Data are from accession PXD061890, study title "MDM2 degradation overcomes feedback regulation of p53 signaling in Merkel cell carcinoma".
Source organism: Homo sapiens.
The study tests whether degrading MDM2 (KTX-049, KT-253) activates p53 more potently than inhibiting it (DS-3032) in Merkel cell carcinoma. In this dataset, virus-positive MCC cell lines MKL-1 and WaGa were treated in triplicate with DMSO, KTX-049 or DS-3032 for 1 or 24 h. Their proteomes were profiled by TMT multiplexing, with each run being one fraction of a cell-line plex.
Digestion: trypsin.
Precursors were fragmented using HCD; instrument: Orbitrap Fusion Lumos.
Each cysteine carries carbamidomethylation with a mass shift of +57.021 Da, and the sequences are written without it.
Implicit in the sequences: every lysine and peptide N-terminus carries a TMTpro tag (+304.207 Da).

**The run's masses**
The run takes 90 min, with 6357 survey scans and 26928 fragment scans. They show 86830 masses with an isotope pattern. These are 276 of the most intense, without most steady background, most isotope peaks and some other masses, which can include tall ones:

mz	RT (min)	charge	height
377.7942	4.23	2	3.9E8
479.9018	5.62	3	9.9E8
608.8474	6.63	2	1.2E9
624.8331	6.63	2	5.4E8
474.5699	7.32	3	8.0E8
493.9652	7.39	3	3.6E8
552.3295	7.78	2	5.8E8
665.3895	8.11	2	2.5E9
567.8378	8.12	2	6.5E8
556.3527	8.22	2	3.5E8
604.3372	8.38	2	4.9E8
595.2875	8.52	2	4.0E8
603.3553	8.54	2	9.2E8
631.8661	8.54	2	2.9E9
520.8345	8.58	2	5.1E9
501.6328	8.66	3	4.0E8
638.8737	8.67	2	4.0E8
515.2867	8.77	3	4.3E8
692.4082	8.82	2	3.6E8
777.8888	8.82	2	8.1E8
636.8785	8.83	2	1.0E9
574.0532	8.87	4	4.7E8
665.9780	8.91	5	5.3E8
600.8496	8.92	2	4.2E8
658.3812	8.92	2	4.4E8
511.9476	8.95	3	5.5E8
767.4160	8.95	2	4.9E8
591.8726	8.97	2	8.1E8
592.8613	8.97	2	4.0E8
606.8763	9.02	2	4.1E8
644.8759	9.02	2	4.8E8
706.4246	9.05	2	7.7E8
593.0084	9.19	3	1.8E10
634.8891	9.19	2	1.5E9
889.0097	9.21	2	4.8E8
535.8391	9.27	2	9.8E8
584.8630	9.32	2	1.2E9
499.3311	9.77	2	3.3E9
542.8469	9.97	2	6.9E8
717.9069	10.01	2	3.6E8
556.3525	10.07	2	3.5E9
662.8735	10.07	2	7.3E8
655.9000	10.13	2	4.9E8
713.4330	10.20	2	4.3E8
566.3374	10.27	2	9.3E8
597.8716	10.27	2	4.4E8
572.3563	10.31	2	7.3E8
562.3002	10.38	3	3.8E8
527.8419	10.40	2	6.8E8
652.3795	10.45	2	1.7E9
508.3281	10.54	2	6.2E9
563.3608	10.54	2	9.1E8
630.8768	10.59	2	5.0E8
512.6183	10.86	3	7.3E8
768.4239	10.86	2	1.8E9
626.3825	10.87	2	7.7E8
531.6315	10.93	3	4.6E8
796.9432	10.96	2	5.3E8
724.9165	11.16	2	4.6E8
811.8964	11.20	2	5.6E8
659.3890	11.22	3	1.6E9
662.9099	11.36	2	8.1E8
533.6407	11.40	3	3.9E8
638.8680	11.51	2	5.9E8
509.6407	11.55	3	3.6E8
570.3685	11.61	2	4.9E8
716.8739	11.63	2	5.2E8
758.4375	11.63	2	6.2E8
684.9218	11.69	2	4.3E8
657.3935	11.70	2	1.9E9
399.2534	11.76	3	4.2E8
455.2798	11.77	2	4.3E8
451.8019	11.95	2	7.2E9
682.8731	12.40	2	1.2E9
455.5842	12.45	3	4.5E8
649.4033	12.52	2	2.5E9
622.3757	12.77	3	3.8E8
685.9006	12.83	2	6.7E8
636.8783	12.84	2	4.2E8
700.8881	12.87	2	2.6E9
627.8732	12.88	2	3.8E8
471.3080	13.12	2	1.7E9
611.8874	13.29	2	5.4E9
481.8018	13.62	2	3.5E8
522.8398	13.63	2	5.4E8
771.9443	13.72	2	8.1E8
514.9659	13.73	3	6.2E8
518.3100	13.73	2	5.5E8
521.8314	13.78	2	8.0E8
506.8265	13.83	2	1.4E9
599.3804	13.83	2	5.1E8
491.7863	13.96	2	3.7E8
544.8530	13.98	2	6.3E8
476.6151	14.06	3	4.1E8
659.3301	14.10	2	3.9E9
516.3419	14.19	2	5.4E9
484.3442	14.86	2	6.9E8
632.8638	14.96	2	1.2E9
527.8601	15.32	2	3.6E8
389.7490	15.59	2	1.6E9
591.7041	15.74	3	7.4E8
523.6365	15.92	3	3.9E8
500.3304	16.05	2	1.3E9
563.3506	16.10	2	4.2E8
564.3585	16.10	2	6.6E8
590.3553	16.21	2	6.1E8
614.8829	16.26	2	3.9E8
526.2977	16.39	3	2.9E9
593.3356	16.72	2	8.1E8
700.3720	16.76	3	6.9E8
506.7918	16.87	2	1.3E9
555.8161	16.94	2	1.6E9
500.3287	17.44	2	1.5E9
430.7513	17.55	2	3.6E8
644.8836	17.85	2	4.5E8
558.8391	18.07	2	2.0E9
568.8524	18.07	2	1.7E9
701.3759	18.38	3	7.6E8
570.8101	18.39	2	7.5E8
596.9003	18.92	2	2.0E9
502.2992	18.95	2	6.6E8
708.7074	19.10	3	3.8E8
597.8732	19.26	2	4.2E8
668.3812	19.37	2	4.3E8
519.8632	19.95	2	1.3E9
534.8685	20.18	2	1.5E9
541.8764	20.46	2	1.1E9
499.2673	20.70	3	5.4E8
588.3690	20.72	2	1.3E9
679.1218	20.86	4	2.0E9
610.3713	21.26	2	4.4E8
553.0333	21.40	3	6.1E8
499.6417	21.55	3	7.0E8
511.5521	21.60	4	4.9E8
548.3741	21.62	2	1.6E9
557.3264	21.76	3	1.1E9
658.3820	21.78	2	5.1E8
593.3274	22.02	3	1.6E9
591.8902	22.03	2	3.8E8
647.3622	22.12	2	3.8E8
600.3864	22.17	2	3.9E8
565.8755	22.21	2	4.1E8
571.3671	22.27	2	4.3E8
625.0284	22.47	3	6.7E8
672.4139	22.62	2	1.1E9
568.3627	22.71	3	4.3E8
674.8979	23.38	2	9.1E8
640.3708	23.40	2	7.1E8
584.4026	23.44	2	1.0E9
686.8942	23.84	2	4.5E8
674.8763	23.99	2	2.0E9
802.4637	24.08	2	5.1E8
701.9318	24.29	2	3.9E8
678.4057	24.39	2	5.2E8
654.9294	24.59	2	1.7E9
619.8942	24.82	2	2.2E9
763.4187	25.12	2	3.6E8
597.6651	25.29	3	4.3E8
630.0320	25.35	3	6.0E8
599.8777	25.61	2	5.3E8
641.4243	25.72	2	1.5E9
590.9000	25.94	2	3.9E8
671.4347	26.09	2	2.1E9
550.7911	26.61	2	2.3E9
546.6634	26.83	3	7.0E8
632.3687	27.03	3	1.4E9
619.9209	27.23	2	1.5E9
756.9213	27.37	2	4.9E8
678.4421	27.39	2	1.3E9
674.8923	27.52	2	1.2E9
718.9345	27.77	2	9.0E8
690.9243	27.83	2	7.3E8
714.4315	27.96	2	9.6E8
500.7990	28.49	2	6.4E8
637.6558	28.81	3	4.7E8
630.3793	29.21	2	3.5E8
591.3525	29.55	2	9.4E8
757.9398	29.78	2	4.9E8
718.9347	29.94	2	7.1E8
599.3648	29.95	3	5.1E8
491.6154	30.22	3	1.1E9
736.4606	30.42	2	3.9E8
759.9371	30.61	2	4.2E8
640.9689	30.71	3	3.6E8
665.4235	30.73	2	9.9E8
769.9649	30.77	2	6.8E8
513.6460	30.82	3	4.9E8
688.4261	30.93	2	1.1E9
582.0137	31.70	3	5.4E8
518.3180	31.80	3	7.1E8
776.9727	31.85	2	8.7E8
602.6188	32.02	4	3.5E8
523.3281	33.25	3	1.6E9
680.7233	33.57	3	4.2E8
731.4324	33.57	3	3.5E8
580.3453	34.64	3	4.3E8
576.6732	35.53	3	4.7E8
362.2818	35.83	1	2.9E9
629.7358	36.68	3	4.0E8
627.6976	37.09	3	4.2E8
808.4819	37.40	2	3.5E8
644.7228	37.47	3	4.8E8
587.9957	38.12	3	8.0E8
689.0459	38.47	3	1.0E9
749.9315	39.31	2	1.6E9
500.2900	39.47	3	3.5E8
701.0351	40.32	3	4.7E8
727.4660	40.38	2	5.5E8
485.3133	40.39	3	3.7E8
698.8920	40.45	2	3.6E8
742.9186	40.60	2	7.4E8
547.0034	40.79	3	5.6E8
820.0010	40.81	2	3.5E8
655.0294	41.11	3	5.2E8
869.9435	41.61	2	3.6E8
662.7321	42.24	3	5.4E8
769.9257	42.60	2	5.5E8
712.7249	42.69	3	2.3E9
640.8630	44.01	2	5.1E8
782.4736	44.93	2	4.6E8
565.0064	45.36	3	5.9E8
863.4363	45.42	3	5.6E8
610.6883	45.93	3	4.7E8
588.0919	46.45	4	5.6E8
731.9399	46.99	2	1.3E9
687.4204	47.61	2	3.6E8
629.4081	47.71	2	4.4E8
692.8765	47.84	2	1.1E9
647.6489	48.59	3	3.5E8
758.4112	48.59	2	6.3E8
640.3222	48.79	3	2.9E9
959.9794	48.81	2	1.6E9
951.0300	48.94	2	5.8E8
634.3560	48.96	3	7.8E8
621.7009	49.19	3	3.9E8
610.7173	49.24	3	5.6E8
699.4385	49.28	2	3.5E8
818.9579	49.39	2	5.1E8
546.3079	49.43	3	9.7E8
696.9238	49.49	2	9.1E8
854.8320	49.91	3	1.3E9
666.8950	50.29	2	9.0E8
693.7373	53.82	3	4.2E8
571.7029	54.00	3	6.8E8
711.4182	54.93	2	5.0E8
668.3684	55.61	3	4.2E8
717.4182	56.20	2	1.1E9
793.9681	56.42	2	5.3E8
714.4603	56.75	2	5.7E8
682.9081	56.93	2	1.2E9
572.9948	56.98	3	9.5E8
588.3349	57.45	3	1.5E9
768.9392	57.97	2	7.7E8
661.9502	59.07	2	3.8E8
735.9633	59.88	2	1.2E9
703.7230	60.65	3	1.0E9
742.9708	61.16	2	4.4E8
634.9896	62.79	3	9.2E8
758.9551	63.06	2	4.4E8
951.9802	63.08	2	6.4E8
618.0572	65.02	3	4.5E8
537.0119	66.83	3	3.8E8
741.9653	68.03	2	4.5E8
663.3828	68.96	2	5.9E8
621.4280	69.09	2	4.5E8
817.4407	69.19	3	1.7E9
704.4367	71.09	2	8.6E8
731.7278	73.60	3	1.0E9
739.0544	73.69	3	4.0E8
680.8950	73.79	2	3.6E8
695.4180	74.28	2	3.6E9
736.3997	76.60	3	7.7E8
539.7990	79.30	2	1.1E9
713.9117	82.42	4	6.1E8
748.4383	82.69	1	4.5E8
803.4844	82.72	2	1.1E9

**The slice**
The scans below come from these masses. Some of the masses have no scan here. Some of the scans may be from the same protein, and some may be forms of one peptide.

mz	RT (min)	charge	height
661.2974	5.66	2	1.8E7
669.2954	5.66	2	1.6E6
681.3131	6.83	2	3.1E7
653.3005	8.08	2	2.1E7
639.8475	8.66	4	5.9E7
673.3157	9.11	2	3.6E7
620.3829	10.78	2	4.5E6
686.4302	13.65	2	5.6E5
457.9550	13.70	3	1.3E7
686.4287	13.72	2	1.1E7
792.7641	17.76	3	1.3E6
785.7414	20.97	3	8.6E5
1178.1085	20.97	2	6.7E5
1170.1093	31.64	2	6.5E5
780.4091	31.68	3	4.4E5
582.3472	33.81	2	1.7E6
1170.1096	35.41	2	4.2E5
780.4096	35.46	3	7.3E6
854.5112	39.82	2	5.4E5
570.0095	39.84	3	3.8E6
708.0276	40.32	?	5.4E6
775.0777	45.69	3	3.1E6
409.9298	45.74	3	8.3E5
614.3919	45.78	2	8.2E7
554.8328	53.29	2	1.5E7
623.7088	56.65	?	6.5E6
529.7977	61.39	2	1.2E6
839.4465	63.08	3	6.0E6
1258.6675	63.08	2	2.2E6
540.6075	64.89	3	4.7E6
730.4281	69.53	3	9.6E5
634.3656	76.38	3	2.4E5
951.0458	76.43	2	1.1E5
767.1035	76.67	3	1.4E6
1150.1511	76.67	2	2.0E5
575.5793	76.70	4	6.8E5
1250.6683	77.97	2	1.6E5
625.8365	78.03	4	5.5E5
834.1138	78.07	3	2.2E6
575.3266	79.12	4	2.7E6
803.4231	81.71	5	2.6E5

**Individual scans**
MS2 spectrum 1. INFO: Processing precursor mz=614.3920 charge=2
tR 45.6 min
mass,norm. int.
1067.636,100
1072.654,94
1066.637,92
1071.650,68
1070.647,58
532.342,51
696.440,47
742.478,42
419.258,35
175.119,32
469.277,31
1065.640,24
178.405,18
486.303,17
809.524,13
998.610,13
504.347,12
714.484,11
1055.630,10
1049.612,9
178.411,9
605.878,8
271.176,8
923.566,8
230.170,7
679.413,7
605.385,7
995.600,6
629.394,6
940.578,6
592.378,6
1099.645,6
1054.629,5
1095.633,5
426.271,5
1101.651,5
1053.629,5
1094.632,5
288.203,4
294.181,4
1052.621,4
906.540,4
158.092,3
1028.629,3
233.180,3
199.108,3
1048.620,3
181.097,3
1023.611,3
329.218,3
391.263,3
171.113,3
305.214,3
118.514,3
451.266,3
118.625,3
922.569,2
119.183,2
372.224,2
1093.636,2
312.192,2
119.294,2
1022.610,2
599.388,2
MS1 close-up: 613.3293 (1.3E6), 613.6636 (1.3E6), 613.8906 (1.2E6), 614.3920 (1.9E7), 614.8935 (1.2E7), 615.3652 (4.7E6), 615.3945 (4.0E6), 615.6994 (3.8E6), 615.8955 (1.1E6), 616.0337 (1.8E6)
Peak identities: y(1) +R (175.119), y(2) +L (288.203), y(4) +PT (486.303), y(5) +I (599.388), y(6) +P (696.440), y(7) +I (809.524), b(1) +N (419.258), b(2) +I (532.342), b(3) +P (629.394), b(4) +I (742.478), b(6) +PT (940.578), y(1)-NH3 (158.092), y(2)-NH3 (271.176), y(3)-NH3 (372.224), y(4)-NH3 (469.277), y(6)-NH3 (679.413), b(6)-H2O (922.569), a(1) (391.263), a(2) (504.347), a(4) (714.484), precursor-H2O(2+) (605.385), precursor-NH3(2+) (605.878), internal IPT-H2O (294.181), internal IPT (312.192), tag ion (305.214)
Assignment: NIPIPTLR
Reliability: 99%
Source protein: Tropomodulin-2 (TMOD2, Q9NZR1)

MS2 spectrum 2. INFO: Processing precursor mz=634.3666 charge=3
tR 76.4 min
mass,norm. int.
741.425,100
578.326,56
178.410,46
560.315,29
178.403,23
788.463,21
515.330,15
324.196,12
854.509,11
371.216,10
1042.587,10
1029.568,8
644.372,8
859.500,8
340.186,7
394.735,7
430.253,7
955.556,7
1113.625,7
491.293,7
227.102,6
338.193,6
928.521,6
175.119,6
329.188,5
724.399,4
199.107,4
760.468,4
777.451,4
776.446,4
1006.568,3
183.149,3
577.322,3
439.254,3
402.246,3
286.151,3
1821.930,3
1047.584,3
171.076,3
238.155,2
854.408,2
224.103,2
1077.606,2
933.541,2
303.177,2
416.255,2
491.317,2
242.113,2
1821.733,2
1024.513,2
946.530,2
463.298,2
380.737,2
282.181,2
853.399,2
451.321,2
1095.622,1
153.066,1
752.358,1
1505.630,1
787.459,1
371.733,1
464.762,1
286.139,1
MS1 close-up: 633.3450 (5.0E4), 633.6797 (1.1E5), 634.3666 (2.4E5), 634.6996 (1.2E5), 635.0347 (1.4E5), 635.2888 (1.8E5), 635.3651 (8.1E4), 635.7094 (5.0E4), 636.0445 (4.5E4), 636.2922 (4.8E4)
Peak identities: y(1) +R (175.119), y(2) +Q (303.177), y(3) +V (402.246), y(4) +L (515.330), y(5) +E (644.372), y(6) +P (741.425), y(6)(2+) (371.216), y(7) +L (854.509), y(8) +T (955.556), y(9) +S (1042.587), y(10) +A (1113.625), b(1) +W (491.293), b(2) +S (578.326), b(4) +PI (788.463), b(5) +A (859.500), b(6) +S (946.530), b(7) +T (1047.584), y(2)-NH3 (286.151), y(6)-NH3 (724.399), y(10)-H2O (1095.622), b(2)-H2O (560.315), b(6)-H2O (928.521), b(7)-H2O (1029.568), a(1) (463.298), a(4) (760.468), internal PE-CO (199.107), internal PE (227.102), internal PIA (282.181), internal LPE (340.186), internal PELV (439.254)
Assignment: WSPIASTLPELVQR
Reliability: 99%
Source protein: Dynactin subunit 2 (DCTN2, Q13561)

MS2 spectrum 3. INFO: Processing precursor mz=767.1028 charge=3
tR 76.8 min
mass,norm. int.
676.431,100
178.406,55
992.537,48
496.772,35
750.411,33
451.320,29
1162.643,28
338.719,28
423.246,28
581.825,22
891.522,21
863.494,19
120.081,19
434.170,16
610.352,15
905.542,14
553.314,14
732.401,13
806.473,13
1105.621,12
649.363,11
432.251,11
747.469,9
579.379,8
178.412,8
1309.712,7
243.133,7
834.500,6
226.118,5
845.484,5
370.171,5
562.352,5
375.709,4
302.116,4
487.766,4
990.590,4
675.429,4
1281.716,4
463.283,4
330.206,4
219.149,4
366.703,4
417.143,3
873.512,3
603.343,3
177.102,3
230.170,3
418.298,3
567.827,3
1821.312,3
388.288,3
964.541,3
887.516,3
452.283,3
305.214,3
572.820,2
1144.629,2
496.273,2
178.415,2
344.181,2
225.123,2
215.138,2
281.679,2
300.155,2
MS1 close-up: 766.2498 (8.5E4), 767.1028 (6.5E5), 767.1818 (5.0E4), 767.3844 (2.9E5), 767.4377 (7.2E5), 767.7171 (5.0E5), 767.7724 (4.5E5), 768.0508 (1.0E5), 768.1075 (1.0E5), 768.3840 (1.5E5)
Peak identities: y(1) +K (451.320), y(2) +Q (579.379), y(3) +P (676.431), y(3)(2+) (338.719), y(4) +A (747.469), y(5) +S (834.500), y(6) +G (891.522), y(7) +V (990.590), b(2) +GT (463.283), b(3) +W (649.363), b(4) +T (750.411), b(5) +L (863.494), b(6) +E (992.537), b(7) +L (1105.621), b(8) +G (1162.643), b(9) +F (1309.712), y(2)-NH3 (562.352), y(2)-NH3(2+) (281.679), y(3)-NH3(2+) (330.206), y(6)-H2O (873.512), b(4)-H2O (732.401), b(5)-H2O (845.484), b(8)-H2O (1144.629), a(6) (964.541), a(9) (1281.716), internal TL (215.138), internal LE-H2O (225.123), internal PQ (226.118), internal LE (243.133), internal ELG (300.155), internal TLE (344.181), imm(F) (120.081), tag ion (305.214)
Assignment: GTWTLELGFVGSAPQK
Reliability: 99%
Source protein: Neuroendocrine convertase 2 (PCSK2, P16519)

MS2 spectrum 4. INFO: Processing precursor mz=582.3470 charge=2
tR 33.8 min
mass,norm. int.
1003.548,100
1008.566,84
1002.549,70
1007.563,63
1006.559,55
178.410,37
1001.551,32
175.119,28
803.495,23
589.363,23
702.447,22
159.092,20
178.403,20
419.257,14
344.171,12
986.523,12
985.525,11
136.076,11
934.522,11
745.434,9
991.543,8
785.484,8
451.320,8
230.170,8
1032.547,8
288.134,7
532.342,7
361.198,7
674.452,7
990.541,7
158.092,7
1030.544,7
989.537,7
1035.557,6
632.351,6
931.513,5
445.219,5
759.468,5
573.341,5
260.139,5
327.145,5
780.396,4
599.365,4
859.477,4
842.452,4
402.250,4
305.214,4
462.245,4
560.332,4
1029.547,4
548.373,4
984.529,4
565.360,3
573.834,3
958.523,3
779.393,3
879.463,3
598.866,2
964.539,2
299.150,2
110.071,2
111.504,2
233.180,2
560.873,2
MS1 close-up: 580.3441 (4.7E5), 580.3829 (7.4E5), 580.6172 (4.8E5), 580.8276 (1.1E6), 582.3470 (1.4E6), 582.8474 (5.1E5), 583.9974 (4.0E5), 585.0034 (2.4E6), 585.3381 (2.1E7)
Peak identities: y(1) +R (175.119), y(2) +W (361.198), y(3) +T (462.245), y(5) +GL (632.351), y(6) +L (745.434), b(1) +N (419.257), b(2) +L (532.342), b(3) +G (589.363), b(4) +L (702.447), b(5) +T (803.495), y(1)-NH3 (158.092), y(2)-NH3 (344.171), y(3)-NH3 (445.219), b(5)-H2O (785.484), a(4) (674.452), precursor-H2O(2+) (573.341), precursor-NH3(2+) (573.834), imm(W) (159.092), tag ion (305.214)
Assignment: NLGLTWR
Reliability: 99%
Source protein: Neuroendocrine convertase 2 (PCSK2, P16519)

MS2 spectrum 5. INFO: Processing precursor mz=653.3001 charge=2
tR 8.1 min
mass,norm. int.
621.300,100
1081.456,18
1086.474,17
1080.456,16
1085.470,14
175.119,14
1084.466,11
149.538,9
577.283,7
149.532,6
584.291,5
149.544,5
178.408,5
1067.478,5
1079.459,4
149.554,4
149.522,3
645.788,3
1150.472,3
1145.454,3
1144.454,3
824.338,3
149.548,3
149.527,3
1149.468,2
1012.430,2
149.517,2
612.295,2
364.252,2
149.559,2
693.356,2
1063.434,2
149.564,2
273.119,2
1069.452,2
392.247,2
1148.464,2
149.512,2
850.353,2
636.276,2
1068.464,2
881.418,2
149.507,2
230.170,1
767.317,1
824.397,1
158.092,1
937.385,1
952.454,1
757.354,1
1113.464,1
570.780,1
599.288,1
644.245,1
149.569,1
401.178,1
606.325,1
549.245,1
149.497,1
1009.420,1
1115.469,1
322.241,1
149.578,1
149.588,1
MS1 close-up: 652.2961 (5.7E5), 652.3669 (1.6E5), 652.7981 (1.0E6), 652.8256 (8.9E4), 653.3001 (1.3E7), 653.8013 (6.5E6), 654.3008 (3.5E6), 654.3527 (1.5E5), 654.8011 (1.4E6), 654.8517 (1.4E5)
Peak identities: y(1) +R (175.119), y(5) (549.245), y(6) +S (636.276), y(7) +M (767.317), b(1) +S (392.247), b(4) +M(ox)MS (757.354), y(1)-NH3 (158.092), y(2)-NH3 (273.119), y(4)-NH3 (401.178), y(8)-CH4SO (850.353), b(3)-CH4SO (606.325), b(4)-CH4SO (693.356), b(5)-CH4SO (824.397), b(6)-CH4SO (881.418), b(7)-CH4SO (952.454), b(8)-CH4SO (1067.478), b(8)-H2O (1113.464), a(1) (364.252), precursor-CH4SO(2+) (621.300)
Assignment: SM(ox)MSMGADR
Reliability: 85%
Alternatives: SMM(ox)SMGADR, 5%
The peaks do not settle the modification site.
Source protein: Protein SON (SON, P18583)

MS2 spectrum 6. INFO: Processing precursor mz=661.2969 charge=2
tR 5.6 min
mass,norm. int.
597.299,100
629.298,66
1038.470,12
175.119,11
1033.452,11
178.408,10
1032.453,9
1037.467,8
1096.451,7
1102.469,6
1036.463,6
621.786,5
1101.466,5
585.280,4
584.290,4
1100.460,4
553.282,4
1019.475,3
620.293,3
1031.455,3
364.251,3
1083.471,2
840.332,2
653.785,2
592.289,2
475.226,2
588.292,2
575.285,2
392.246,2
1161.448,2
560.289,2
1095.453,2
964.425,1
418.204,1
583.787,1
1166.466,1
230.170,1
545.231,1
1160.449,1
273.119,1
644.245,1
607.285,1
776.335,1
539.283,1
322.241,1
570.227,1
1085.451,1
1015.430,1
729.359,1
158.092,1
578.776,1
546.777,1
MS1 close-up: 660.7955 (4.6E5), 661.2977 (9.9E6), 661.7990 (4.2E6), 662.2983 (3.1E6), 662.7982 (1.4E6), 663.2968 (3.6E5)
Peak identities: y(1) +R (175.119), y(4) +GAD (418.204), b(1) +S (392.246), b(2) +M(ox) (539.283), b(7) (1032.453), y(1)-NH3 (158.092), y(2)-NH3 (273.119), b(8)-CH4SO (1083.471), a(1) (364.251), precursor-CH4SO(2+) (629.298), b(7)+i (1033.452)
Assignment: SM(ox)M(ox)SMGADR
Reliability: 50%
Alternatives: SM(ox)MSM(ox)GADR, 35%; other, 15%
The peaks do not settle the modification site.
Source protein: Protein SON (SON, P18583)

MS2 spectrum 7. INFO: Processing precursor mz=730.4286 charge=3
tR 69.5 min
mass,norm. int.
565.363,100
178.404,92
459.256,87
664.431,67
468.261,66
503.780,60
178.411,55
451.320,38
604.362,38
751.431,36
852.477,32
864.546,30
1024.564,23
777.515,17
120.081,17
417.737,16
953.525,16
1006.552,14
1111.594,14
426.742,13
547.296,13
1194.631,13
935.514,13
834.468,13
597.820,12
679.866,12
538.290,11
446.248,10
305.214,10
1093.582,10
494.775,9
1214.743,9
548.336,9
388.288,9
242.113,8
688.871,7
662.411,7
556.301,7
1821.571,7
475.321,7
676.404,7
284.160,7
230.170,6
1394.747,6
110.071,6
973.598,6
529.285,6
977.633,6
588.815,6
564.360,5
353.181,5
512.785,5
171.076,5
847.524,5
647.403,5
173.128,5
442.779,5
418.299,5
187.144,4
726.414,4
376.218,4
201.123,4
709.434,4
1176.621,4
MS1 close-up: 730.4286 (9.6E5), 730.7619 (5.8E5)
Peak identities: y(1) +K (451.320), y(2) +N (565.363), y(3) +V (664.431), y(4) +L (777.515), y(5) +S (864.546), y(6) +L (977.633), b(2) +GI (475.321), b(3) +E (604.362), b(4) +F (751.431), b(5) +T (852.477), b(6) +T (953.525), b(7) +A (1024.564), b(8) +S (1111.594), y(2)-NH3 (548.336), y(3)-NH3 (647.403), y(5)-NH3 (847.524), b(5)-H2O (834.468), b(6)-H2O (935.514), b(7)-H2O (1006.552), b(8)-H2O (1093.582), b(9)-H2O (1194.631), b(11)-H2O (1394.747), internal LS-CO (173.128), internal LS (201.123), imm(F) (120.081), tag ion (305.214)
Assignment: GIEFTTASTLSLVNK
Reliability: 99%
Source protein: Protein SON (SON, P18583)

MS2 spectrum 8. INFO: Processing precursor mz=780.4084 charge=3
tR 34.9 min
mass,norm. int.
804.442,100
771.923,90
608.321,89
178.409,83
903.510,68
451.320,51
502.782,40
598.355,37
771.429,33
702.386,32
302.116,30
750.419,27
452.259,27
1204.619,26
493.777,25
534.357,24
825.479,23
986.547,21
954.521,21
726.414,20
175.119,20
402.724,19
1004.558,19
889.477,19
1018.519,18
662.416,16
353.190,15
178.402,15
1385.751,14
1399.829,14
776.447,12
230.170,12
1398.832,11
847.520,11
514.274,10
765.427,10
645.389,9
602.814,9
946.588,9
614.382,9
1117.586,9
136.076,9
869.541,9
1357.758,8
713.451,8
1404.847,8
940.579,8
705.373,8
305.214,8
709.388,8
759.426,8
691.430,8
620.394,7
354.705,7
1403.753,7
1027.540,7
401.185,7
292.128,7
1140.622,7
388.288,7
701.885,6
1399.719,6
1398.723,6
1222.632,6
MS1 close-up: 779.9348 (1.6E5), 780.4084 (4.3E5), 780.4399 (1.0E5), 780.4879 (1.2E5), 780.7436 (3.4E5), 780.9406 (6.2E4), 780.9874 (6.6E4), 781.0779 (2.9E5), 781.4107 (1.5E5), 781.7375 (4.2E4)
Peak identities: y(1) +K (451.320), y(2) +M(ox) (598.355), y(3) +Q (726.414), y(4) +Y (889.477), y(5) +E (1018.519), y(6) +V (1117.586), y(7) +S (1204.619), y(7)(2+) (602.814), b(3) +SSE (608.321), b(4) +P (705.373), b(5) +V (804.442), b(6) +V (903.510), b(7) +T (1004.558), b(9) +MS (1222.632), y(2)-CH4SO (534.357), y(3)-CH4SO (662.416), y(3)-NH3 (709.388), y(4)-CH4SO (825.479), y(5)-CH4SO (954.521), y(7)-CH4SO (1140.622), b(7)-H2O (986.547), a(5) (776.447), imm(Y) (136.076), tag ion (305.214)
Assignment: SSEPVVTMSVEYQM(ox)K
Reliability: 99%
Source protein: Protein SON (SON, P18583)

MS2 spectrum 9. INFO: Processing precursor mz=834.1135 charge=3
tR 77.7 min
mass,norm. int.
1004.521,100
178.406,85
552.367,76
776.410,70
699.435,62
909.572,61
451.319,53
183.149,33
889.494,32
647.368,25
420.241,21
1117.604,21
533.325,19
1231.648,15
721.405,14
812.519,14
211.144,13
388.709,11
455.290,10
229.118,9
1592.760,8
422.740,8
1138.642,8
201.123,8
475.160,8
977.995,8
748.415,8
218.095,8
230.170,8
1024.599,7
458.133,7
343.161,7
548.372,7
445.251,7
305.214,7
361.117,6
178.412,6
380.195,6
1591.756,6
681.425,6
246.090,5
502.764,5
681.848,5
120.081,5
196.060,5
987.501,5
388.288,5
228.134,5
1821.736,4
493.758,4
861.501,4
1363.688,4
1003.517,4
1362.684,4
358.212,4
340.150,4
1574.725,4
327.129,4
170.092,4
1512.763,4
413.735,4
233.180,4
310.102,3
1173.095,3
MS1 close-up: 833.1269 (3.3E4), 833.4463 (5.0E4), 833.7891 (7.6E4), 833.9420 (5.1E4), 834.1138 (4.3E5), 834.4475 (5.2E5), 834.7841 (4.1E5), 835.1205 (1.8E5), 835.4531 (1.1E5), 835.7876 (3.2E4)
Peak identities: y(1) +K (451.319), y(2) +T (552.367), y(3) +F (699.435), y(4) +L (812.519), y(5) +P (909.572), y(5)(2+) (455.290), y(6) +D (1024.599), y(7) +N (1138.642), b(1) +D (420.241), b(2) +I (533.325), b(3) +N (647.368), b(4) +E (776.410), b(5) +I (889.494), b(6) +D (1004.521), b(7) +I (1117.604), b(8) +N (1231.648), b(9) +M (1362.684), b(11) +ND (1591.756), y(3)-H2O (681.425), b(6)-NH3 (987.501), b(11)-NH3 (1574.725), a(4) (748.415), a(5) (861.501), internal PL-CO (183.149), internal ID-CO (201.123), internal PL (211.144), internal NM-CO (218.095), internal IN (228.134), internal ID (229.118), internal NM (246.090), internal NDP (327.129), internal DIN (343.161), internal PLF (358.212), internal MND (361.117), internal NMND (475.160), imm(F) (120.081), tag ion (305.214), b(9)+i (1363.688), b(11)+i (1592.760)
Assignment: DINEIDINMNDPLFTK
Reliability: 99%
Source protein: Neuroendocrine convertase 2 (PCSK2, P16519)

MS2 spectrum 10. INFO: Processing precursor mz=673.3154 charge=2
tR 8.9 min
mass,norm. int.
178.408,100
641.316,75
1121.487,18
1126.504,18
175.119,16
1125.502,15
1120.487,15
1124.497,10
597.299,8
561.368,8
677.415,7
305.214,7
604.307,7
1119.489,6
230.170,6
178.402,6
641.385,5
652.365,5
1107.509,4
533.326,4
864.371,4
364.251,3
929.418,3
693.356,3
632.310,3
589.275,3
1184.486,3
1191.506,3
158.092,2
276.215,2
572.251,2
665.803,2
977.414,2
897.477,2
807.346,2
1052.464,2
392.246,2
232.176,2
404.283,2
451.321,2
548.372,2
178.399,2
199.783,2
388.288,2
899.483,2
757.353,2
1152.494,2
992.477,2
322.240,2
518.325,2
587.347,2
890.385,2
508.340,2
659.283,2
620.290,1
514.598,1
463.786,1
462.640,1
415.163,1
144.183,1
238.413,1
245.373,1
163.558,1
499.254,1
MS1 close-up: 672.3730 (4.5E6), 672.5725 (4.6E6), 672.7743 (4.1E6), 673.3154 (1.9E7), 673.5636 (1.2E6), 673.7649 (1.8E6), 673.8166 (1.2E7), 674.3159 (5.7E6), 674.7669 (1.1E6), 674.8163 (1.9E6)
Peak identities: y(1) +R (175.119), y(5) (589.275), y(7) +MS (807.346), b(1) +S (392.246), b(4) +M(ox)MS (757.353), y(1)-NH3 (158.092), y(5)-NH3 (572.251), y(6)-NH3 (659.283), y(8)-CH4SO (890.385), b(4)-CH4SO (693.356), b(8)-CH4SO (1107.509), a(1) (364.251), precursor-CH4SO(2+) (641.316), tag ion (305.214)
Assignment: SM(ox)MSPMADR
Reliability: 80%
Alternatives: SMM(ox)SPMADR, 5%
The peaks do not settle the modification site.
Source protein: Protein SON (SON, P18583)

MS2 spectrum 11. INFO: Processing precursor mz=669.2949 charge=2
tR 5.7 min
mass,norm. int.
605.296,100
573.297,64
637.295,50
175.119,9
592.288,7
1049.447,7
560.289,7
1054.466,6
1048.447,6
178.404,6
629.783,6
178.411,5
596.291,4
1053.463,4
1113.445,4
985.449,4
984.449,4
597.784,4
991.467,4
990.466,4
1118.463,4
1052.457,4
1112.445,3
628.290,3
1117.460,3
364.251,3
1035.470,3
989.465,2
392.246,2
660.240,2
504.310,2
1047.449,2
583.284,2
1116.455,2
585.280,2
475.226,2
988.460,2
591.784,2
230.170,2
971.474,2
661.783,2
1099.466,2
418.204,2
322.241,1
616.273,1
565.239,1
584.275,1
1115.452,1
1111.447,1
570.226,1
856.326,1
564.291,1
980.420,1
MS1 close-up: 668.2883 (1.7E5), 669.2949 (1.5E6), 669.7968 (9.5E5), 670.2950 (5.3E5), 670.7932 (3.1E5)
Peak identities: y(1) +R (175.119), y(4) +GAD (418.204), y(5) +M(ox) (565.239), b(1) +S (392.246), b(7) (1048.447), b(7)-CH4SO (984.449), b(8)-CH4SO (1099.466), a(1) (364.251), precursor-CH4SO(2+) (637.295), b(7)-CH4SO+i (985.449), b(7)+i (1049.447)
Assignment: SMM(diox)SM(ox)GADR
Reliability: 25%
Alternatives: SM(diox)MSM(ox)GADR, 15%; other, 60%
The peaks do not settle the modification site.
Source protein: Protein SON (SON, P18583), if the peptide is right

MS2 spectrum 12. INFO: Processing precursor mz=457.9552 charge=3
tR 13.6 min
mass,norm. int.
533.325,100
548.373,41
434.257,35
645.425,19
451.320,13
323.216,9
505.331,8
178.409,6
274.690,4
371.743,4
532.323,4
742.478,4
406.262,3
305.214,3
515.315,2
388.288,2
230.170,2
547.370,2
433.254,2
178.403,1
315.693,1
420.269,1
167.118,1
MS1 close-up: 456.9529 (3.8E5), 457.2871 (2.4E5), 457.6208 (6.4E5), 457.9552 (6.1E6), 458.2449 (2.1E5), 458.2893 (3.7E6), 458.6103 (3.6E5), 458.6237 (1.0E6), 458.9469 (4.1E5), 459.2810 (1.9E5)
Peak identities: y(1) +K (451.320), y(2) +P (548.373), y(2)(2+) (274.690), y(3) +P (645.425), y(3)(2+) (323.216), y(4) +P (742.478), y(4)(2+) (371.743), y(5)(2+) +P (420.269), b(1) +E (434.257), b(2) +V (533.325), b(2)-H2O (515.315), a(1) (406.262), a(2) (505.331), tag ion (305.214)
Assignment: EVPPPPK
Reliability: 99%
Source protein: Protein SON (SON, P18583) (or a close relative)

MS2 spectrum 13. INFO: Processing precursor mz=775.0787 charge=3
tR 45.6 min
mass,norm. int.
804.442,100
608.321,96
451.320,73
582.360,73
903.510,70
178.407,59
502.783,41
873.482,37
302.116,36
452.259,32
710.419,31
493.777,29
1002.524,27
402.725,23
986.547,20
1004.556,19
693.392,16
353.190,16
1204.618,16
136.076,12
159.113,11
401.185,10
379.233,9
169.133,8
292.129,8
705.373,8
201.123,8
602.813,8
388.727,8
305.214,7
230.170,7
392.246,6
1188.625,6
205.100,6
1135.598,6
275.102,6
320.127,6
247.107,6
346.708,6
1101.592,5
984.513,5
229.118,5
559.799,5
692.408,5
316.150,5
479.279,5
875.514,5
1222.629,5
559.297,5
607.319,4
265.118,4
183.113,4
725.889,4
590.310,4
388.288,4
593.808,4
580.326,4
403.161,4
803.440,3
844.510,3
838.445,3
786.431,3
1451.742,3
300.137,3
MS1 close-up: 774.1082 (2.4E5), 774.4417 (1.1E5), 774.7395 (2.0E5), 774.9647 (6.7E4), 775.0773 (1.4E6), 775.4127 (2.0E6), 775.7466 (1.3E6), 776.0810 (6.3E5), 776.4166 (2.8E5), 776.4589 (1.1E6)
Compared with scan 8, the neutral mass is about 15.99 Da lighter. Recurring here: scan 8's b(3), b(4), b(5), b(6), b(7), b(9) and y(1). Shifted by that mass: that scan's y(2) to 582.360, y(3) to 710.419, y(4) to 873.482, y(5) to 1002.524, y(6) to 1101.592.
Peak identities: y(1) +K (451.320), y(2) +M (582.360), y(3) +Q (710.419), y(4) +Y (873.482), y(5) +E (1002.524), y(6) +V (1101.592), y(7) +S (1188.625), b(1) +S (392.246), b(2) +S (479.279), b(3) +E (608.321), b(4) +P (705.373), b(5) +V (804.442), b(6) +V (903.510), b(7) +T (1004.556), b(8) +M (1135.598), b(9) +S (1222.629), y(3)-H2O (692.408), y(3)-NH3 (693.392), y(5)-H2O (984.513), b(3)-H2O (590.310), b(5)-H2O (786.431), b(7)-H2O (986.547), b(9)-H2O (1204.618), a(3) (580.326), a(6) (875.514), internal VT-H2O (183.113), internal VT (201.123), internal VE (229.118), internal YQ (292.129), internal TMS-H2O (302.116), internal SVE (316.150), internal TMS (320.127), imm(Y) (136.076), tag ion (305.214)
Assignment: SSEPVVTMSVEYQMK
Reliability: 99%
Source protein: Protein SON (SON, P18583)

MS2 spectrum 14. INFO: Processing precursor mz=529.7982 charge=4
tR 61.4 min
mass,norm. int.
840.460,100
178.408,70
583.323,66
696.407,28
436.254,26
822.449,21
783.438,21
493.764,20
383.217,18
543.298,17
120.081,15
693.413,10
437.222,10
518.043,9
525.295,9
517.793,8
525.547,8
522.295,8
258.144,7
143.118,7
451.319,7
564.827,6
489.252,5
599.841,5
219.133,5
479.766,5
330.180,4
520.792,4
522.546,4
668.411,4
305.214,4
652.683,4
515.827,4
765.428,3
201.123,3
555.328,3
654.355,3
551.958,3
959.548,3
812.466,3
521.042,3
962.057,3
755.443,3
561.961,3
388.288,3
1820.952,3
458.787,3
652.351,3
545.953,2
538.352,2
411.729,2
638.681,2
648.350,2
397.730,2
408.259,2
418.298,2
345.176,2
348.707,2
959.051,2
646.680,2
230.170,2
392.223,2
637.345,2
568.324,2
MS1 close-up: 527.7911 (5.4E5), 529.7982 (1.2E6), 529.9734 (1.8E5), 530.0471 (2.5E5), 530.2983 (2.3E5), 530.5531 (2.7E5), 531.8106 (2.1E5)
Peak identities: none made
Assignment: no confident match

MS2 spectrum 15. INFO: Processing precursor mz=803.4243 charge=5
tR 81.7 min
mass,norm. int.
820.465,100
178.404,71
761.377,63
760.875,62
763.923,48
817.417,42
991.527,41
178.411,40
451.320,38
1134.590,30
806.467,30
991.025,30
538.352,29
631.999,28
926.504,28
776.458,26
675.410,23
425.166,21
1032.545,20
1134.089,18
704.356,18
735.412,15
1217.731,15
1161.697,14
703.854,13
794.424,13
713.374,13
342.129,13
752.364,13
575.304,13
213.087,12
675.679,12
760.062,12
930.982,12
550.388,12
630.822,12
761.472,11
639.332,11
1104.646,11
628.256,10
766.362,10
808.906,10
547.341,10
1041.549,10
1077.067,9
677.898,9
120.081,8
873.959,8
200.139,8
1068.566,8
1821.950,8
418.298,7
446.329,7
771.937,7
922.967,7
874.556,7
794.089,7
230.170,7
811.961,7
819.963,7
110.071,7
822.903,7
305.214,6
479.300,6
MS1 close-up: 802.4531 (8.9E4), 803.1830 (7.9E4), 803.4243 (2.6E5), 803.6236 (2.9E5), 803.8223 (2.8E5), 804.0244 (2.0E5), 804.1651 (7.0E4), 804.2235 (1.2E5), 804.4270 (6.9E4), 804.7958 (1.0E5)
Peak identities: y(1) +K (451.320), y(2) +S (538.352), y(3) +H (675.410), y(4) +T (776.458), y(7)(2+) +NCV (575.304), y(8)(2+) +Q (639.332), y(9)(2+) +E (703.854), y(10)(2+) +N (760.875), y(11)(2+) +L (817.417), y(12)(2+) +L (873.959), y(13)(2+) +N (930.982), b(1) +I (418.298), b(2) +E (547.341), b(4) +LT (761.472), b(5) +L (874.556), b(7) +TE (1104.646), b(8) +L (1217.731), b(9)(2+) +H (677.898), b(10)(2+) +D (735.412), b(11)(2+) +G (763.923), b(12)(2+) +L (820.465), b(14)(2+) +PD (926.504), b(15)(2+) +E (991.025), b(16)(2+) +T (1041.549), b(17)(2+) +A (1077.067), b(18)(2+) +N (1134.089), y(8)-NH3(2+) (630.822), y(10)-NH3(2+) (752.364), y(11)-NH3(2+) (808.906), b(16)-H2O(2+) (1032.545), internal PD (213.087), internal PDE (342.129), internal PDETAN (628.256), imm(H) (110.071), tag ion (305.214), y(9)(2+)+i (704.356), y(10)(2+)+i (761.377), b(15)(2+)+i (991.527), b(18)(2+)+i (1134.590)
Assignment: IELTLTELHDGLPDETANLLNEQNCVTHSK
Reliability: 99%
Source protein: Metal transporter CNNM2 (CNNM2, Q9H8M5)

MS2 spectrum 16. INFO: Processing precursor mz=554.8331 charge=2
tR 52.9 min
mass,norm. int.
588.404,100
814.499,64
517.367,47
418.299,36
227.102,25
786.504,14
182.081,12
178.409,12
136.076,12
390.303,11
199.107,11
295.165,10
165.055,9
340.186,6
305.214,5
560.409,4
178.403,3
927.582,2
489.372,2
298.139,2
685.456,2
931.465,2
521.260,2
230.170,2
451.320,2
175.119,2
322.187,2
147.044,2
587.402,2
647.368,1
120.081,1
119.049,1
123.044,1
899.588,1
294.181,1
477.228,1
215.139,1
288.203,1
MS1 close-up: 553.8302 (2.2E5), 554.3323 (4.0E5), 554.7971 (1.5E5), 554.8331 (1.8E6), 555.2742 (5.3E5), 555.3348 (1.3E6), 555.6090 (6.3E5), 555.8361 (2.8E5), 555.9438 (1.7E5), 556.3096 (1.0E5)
Peak identities: y(1) +Y (182.081), y(2) +L (295.165), y(4) +PE (521.260), b(1) +I (418.299), b(2) +V (517.367), b(3) +A (588.404), b(4) +P (685.456), b(5) +E (814.499), b(6) +L (927.582), a(1) (390.303), a(2) (489.372), a(3) (560.409), a(5) (786.504), a(6) (899.588), internal PE-CO (199.107), internal PE (227.102), internal APE (298.139), internal PEL (340.186), imm(Y) (136.076), tag ion (305.214)
Assignment: IVAPELY
Reliability: 99%
Source protein: Electron transfer flavoprotein subunit alpha, mitochondrial (ETFA, P13804)

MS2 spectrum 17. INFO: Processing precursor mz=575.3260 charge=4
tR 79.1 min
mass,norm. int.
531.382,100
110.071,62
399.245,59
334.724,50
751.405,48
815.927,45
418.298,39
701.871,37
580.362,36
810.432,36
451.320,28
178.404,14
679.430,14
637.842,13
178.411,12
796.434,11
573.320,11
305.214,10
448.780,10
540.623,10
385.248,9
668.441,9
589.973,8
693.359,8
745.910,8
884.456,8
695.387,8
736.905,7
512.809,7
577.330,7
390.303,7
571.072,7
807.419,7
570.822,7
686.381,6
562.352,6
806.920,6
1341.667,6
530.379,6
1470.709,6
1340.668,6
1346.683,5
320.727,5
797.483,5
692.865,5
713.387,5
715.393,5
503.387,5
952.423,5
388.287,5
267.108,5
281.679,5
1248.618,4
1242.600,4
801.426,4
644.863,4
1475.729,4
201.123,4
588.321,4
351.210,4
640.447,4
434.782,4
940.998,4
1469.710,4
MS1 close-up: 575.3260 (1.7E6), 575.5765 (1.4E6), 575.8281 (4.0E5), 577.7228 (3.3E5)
Peak identities: y(1) +K (451.320), y(2) +E (580.362), y(3) +V (679.430), y(8)(2+) (637.842), y(9)(2+) +Q (701.871), y(10)(2+) +V (751.405), y(11)(2+) +E (815.927), y(12)(2+) +H (884.456), y(12)(3+) (589.973), y(13)(2+) +L (940.998), b(1) +L (418.298), b(2) +L (531.382), b(3) +H (668.441), b(3)(2+) (334.724), b(4) +E (797.483), b(4)(2+) (399.245), b(5)(2+) +V (448.780), b(6)(2+) +Q (512.809), b(7)(2+) +E(na) (588.321), b(8)(2+) +L (644.863), b(9)(2+) +T (695.387), b(10)(2+) +T (745.910), b(11)(2+) +E (810.432), y(2)-H2O (562.352), y(2)-H2O(2+) (281.679), y(9)-H2O(2+) (692.865), y(9)-NH3(2+) (693.359), y(11)-H2O(2+) (806.920), y(11)-NH3(2+) (807.419), b(9)-H2O(2+) (686.381), b(10)-H2O(2+) (736.905), b(11)-H2O(2+) (801.426), a(1) (390.303), a(2) (503.387), a(3) (640.447), precursor-H2O(4+) (570.822), precursor-NH3(4+) (571.072), internal HE (267.108), imm(H) (110.071), tag ion (305.214)
Assignment: LLHEVQELTTEVEK, carrying a sodium ion in place of a proton (+21.982 Da) at an undetermined site
Reliability: 90%
Source protein: Dynactin subunit 2 (DCTN2, Q13561)

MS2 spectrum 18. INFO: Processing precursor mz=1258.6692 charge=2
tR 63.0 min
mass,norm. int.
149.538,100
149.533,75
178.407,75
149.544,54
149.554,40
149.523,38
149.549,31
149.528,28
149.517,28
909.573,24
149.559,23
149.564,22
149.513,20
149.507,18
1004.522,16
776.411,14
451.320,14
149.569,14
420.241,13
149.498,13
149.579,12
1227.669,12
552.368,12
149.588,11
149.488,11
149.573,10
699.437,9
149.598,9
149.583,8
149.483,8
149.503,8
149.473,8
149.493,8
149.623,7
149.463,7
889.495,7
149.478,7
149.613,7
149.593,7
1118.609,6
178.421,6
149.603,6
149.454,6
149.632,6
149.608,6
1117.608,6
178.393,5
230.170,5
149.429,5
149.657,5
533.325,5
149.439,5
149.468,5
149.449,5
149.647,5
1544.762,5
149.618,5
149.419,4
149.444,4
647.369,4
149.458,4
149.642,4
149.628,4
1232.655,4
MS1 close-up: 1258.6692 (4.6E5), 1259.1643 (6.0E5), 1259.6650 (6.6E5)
Relative to scan 9, this peptide measures about 16.01 Da heavier. Recurring here: scan 9's b(4), b(5), b(6), b(7), y(1), y(2), y(3) and y(5).
Peak identities: y(1) +K (451.320), y(2) +T (552.368), y(3) +F (699.437), y(5) +PL (909.573), b(1) +D (420.241), b(2) +I (533.325), b(3) +N (647.369), b(4) +E (776.411), b(5) +I (889.495), b(6) +D (1004.522), b(7) +I (1117.608), b(7)+i (1118.609)
Assignment: DINEIDINM(ox)NDPLFTK
Reliability: 90%
Source protein: Neuroendocrine convertase 2 (PCSK2, P16519)

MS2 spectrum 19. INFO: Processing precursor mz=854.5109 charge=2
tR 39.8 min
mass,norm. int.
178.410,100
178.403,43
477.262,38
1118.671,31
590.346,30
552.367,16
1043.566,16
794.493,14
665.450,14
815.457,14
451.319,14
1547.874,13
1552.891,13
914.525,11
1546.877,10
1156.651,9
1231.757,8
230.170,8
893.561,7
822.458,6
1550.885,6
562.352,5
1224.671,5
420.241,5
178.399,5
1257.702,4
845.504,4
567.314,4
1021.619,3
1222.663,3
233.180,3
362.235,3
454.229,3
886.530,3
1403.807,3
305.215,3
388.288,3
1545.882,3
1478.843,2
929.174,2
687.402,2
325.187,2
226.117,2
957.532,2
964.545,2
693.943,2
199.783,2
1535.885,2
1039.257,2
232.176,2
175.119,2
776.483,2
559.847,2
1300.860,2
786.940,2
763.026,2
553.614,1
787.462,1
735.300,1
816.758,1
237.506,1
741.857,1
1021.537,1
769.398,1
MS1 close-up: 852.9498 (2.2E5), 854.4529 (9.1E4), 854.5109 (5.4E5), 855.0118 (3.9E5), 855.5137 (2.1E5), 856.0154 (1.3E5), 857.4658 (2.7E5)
Peak identities: y(1) +K (451.319), y(2) +T (552.367), y(3) +I (665.450), y(4) +E (794.493), y(5) +V (893.561), y(6) +Q (1021.619), y(7) +P (1118.671), y(8) +L (1231.757), b(1) +G (362.235), b(2) +D (477.262), b(3) +L (590.346), b(4) +P (687.402), b(5) +Q (815.457), b(6) +V (914.525), b(7) +E (1043.566), b(8) +I (1156.651), b(9) +T (1257.702), y(4)-H2O (776.483), a(3) (562.352), a(5) (787.462), a(6) (886.530), precursor-H2O(2+) (845.504), internal PQ (226.117), internal PQV (325.187), internal DLPQ (454.229), internal PQVEI (567.314), tag ion (305.215)
Assignment: GDLPQVEITK
Reliability: 99%
Source protein: Rho guanine nucleotide exchange factor 16 (ARHGEF16, Q5VV41)

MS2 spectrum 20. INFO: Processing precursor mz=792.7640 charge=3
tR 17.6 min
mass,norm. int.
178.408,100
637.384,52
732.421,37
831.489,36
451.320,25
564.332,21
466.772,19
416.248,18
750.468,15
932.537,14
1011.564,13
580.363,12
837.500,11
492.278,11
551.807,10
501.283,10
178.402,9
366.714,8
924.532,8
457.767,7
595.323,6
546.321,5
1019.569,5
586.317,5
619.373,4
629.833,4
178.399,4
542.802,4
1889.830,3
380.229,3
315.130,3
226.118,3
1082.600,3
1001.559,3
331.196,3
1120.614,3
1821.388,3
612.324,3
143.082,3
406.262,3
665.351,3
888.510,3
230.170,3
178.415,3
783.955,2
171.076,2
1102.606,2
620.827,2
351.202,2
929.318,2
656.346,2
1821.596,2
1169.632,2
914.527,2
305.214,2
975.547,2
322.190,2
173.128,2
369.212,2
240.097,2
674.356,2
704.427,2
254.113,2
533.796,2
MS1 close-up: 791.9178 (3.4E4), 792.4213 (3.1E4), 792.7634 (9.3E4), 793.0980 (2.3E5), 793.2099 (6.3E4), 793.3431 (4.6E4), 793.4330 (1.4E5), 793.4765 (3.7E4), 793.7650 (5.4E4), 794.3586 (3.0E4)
Peak identities: y(1) +K (451.320), y(2) +E (580.363), y(3) +G (637.384), y(4) +L (750.468), y(5) +S (837.500), y(6) +S (924.532), y(7) +S (1011.564), y(8) +A (1082.600), y(9) +S (1169.632), b(1) +T (406.262), b(3) +GT (564.332), b(5) +PA (732.421), b(6) +V (831.489), b(7) +T (932.537), b(8) +S (1019.569), b(9) +T (1120.614), y(3)-H2O (619.373), b(3)-H2O (546.321), b(7)-H2O (914.527), b(8)-H2O (1001.559), b(9)-H2O (1102.606), a(5) (704.427), internal TPAV (369.212), tag ion (305.214)
Assignment: TGTPAVTSTSSASSSLGEK
Reliability: 99%
Source protein: Centrosome-associated protein ALMS1 (ALMS1, Q8TCU4)

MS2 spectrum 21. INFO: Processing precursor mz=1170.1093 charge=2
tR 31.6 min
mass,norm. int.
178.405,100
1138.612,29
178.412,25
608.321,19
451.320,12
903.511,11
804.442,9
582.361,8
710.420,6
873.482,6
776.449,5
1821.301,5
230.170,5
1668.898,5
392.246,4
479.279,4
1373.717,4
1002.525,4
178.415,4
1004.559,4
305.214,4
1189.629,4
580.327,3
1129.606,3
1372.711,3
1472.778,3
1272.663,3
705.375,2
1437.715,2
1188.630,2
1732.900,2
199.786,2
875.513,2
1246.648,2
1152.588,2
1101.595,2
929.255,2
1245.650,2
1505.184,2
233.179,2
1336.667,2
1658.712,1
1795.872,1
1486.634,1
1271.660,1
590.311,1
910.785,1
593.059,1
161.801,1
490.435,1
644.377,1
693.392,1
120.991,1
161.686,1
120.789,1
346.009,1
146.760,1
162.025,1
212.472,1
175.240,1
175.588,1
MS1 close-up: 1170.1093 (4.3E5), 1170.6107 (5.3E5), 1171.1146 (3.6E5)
Same neutral mass as scan 8, in a different charge state, but 3 min earlier. A modification may sit on another residue here, which would move the fragments between the two sites. Recurring here: that scan's b(3), b(4), b(5), b(6), b(7) and y(1).
Peak identities: y(1) +K (451.320), y(2) +M (582.361), y(3) +Q (710.420), y(4) +Y (873.482), y(5) +E (1002.525), y(6) +V (1101.595), y(7) +S (1188.630), b(1) +S (392.246), b(2) +S (479.279), b(3) +E (608.321), b(4) +P (705.375), b(5) +V (804.442), b(6) +V (903.511), b(7) +T (1004.559), y(3)-NH3 (693.392), y(8)-CH4SO (1271.660), y(9)-CH4SO (1372.711), b(3)-H2O (590.311), a(3) (580.327), a(5) (776.449), a(6) (875.513), tag ion (305.214), y(7)+i (1189.629), y(9)-CH4SO+i (1373.717)
Assignment: SSEPVVTM(ox)SVEYQMK
Reliability: 99%
Source protein: Protein SON (SON, P18583)

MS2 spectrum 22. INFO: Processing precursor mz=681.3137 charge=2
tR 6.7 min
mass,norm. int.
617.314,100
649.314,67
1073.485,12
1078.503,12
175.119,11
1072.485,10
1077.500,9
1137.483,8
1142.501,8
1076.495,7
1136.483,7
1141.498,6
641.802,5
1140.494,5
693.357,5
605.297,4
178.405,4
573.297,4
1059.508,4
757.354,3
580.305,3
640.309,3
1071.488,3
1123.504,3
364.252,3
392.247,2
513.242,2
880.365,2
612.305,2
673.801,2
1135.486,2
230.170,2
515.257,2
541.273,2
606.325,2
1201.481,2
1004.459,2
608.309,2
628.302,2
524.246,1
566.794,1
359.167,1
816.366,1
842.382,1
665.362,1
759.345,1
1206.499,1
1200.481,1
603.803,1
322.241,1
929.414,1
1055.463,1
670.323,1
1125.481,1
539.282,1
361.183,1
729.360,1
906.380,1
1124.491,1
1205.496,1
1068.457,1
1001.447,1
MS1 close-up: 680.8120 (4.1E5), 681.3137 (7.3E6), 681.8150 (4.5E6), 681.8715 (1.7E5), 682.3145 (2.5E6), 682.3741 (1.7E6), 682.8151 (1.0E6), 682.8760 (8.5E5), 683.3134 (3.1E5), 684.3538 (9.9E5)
Peak identities: y(1) +R (175.119), y(3) +AD (361.183), b(1) +S (392.247), b(2) +M(ox) (539.282), b(3) +M (670.323), b(4) +S (757.354), b(6) +PM(ox) (1001.447), b(7) +A (1072.485), y(5)-CH4SO (541.273), y(6)-CH4SO (628.302), y(7)-CH4SO (759.345), y(8)-CH4SO (906.380), b(3)-CH4SO (606.325), b(4)-CH4SO (693.357), b(8)-CH4SO (1123.504), a(1) (364.252), a(4) (729.360), precursor-CH4SO(2+) (649.314), b(7)+i (1073.485)
Assignment: SM(ox)MSPM(ox)ADR
Reliability: 80%
Alternatives: SMM(ox)SPM(ox)ADR, 5%
The peaks do not settle the modification site.
Source protein: Protein SON (SON, P18583)

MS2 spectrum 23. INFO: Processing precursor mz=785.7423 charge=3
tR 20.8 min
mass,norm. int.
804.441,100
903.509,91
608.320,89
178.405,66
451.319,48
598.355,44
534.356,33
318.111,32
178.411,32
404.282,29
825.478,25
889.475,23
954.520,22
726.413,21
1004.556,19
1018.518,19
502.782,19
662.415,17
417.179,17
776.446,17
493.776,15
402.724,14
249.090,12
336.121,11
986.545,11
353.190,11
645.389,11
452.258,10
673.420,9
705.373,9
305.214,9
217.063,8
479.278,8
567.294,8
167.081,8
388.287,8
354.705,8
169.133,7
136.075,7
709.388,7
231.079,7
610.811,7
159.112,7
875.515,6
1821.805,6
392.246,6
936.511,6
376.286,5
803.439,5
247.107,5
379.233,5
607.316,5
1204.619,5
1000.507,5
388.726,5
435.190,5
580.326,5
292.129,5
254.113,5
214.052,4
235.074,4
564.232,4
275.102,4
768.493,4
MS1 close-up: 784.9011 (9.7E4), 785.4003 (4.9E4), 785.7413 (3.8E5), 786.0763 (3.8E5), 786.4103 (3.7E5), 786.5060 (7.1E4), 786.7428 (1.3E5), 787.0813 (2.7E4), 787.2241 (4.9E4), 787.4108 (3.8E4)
Relative to scan 21, this peptide measures about 16.00 Da heavier. Recurring here: that scan's b(1), b(2), b(3), b(4), b(5), b(6), b(7) and y(1). Moved by the same mass: scan 21's y(2) to 598.355, y(3) to 726.413, y(4) to 889.475, y(5) to 1018.518, y(7) to 1204.619.
Peak identities: y(1) +K (451.319), y(2) +M(ox) (598.355), y(3) +Q (726.413), y(4) +Y (889.475), y(5) +E (1018.518), y(7) +SV (1204.619), b(1) +S (392.246), b(2) +S (479.278), b(3) +E (608.320), b(4) +P (705.373), b(5) +V (804.441), b(6) +V (903.509), b(7) +T (1004.556), y(2)-CH4SO (534.356), y(3)-CH4SO (662.415), y(3)-NH3 (709.388), y(4)-CH4SO (825.478), y(5)-CH4SO (954.520), y(5)-H2O (1000.507), b(7)-H2O (986.545), a(3) (580.326), a(5) (776.446), a(6) (875.515), internal M(ox)S-H2O (217.063), internal TM(ox)-H2O (231.079), internal M(ox)S (235.074), internal TM(ox) (249.090), internal YQ (292.129), internal TM(ox)S-H2O (318.111), internal TM(ox)S (336.121), internal VTM(ox)S (435.190), imm(Y) (136.075), tag ion (305.214)
Assignment: SSEPVVTM(ox)SVEYQM(ox)K
Reliability: 99%
Source protein: Protein SON (SON, P18583)

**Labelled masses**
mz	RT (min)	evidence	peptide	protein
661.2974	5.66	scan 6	SM(ox)M(ox)SMGADR (site uncertain)	SON
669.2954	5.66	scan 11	SMM(diox)SM(ox)GADR (only a guess)	SON, if the peptide is right
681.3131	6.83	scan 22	SM(ox)MSPM(ox)ADR (site uncertain)	SON
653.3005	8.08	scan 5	SM(ox)MSMGADR (site uncertain)	SON
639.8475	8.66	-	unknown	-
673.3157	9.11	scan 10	SM(ox)MSPMADR (site uncertain)	SON
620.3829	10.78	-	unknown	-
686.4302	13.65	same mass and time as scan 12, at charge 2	EVPPPPK	SON (or a close relative)
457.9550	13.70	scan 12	EVPPPPK	SON (or a close relative)
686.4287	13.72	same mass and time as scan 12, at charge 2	EVPPPPK	SON (or a close relative)
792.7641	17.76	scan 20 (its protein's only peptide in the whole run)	TGTPAVTSTSSASSSLGEK	ALMS1 (rests on one peptide)
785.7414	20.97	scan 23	SSEPVVTM(ox)SVEYQM(ox)K	SON
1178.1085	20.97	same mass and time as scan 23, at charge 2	SSEPVVTM(ox)SVEYQM(ox)K	SON
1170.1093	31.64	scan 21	SSEPVVTM(ox)SVEYQMK	SON
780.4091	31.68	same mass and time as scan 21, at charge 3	SSEPVVTM(ox)SVEYQMK	SON
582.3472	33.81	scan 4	NLGLTWR	PCSK2
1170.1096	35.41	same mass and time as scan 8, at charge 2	SSEPVVTMSVEYQM(ox)K	SON
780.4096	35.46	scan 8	SSEPVVTMSVEYQM(ox)K	SON
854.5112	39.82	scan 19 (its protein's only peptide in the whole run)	GDLPQVEITK	ARHGEF16 (rests on one peptide)
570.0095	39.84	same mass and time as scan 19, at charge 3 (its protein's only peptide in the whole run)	GDLPQVEITK	ARHGEF16 (rests on one peptide)
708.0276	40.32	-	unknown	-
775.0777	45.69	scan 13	SSEPVVTMSVEYQMK	SON
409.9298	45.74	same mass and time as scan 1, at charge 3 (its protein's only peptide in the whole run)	NIPIPTLR	TMOD2 (rests on one peptide)
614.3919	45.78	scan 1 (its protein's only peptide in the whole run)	NIPIPTLR	TMOD2 (rests on one peptide)
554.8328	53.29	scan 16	IVAPELY	ETFA
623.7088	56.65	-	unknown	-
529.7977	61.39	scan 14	unknown	-
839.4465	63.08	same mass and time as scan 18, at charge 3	DINEIDINM(ox)NDPLFTK	PCSK2
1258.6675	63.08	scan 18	DINEIDINM(ox)NDPLFTK	PCSK2
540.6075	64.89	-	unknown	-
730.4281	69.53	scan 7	GIEFTTASTLSLVNK	SON
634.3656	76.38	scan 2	WSPIASTLPELVQR	DCTN2
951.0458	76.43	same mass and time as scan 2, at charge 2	WSPIASTLPELVQR	DCTN2
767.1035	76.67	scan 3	GTWTLELGFVGSAPQK	PCSK2
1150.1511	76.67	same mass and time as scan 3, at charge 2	GTWTLELGFVGSAPQK	PCSK2
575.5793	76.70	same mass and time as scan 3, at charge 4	GTWTLELGFVGSAPQK	PCSK2
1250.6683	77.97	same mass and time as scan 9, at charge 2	DINEIDINMNDPLFTK	PCSK2
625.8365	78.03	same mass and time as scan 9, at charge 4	DINEIDINMNDPLFTK	PCSK2
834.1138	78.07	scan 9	DINEIDINMNDPLFTK	PCSK2
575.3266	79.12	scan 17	LLHEVQELTTEVEK with a sodium ion in place of a proton (+21.982 Da) (unlocalised)	DCTN2
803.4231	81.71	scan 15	IELTLTELHDGLPDETANLLNEQNCVTHSK	CNNM2

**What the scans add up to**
- Scans 2 and 17: 2 peptides of Dynactin subunit 2 (DCTN2, Q13561). These scans cover residues 106-119 and 319-332 of its 401 residues.
- Scans 3, 4, 9 and 18: 3 peptides of Neuroendocrine convertase 2 (PCSK2, P16519). These scans cover residues 113-128, 401-407 and 566-581 of its 638 residues.
- Scans 5, 6, 7, 8, 10, 12, 13, 21, 22 and 23: 5 peptides of Protein SON (SON, P18583). These scans cover residues 259-273, 1073-1090, 1611-1625 and 1707-1713 of its 2426 residues. 1 of the peptides could also come from a close relative. Scan 11 may belong here too.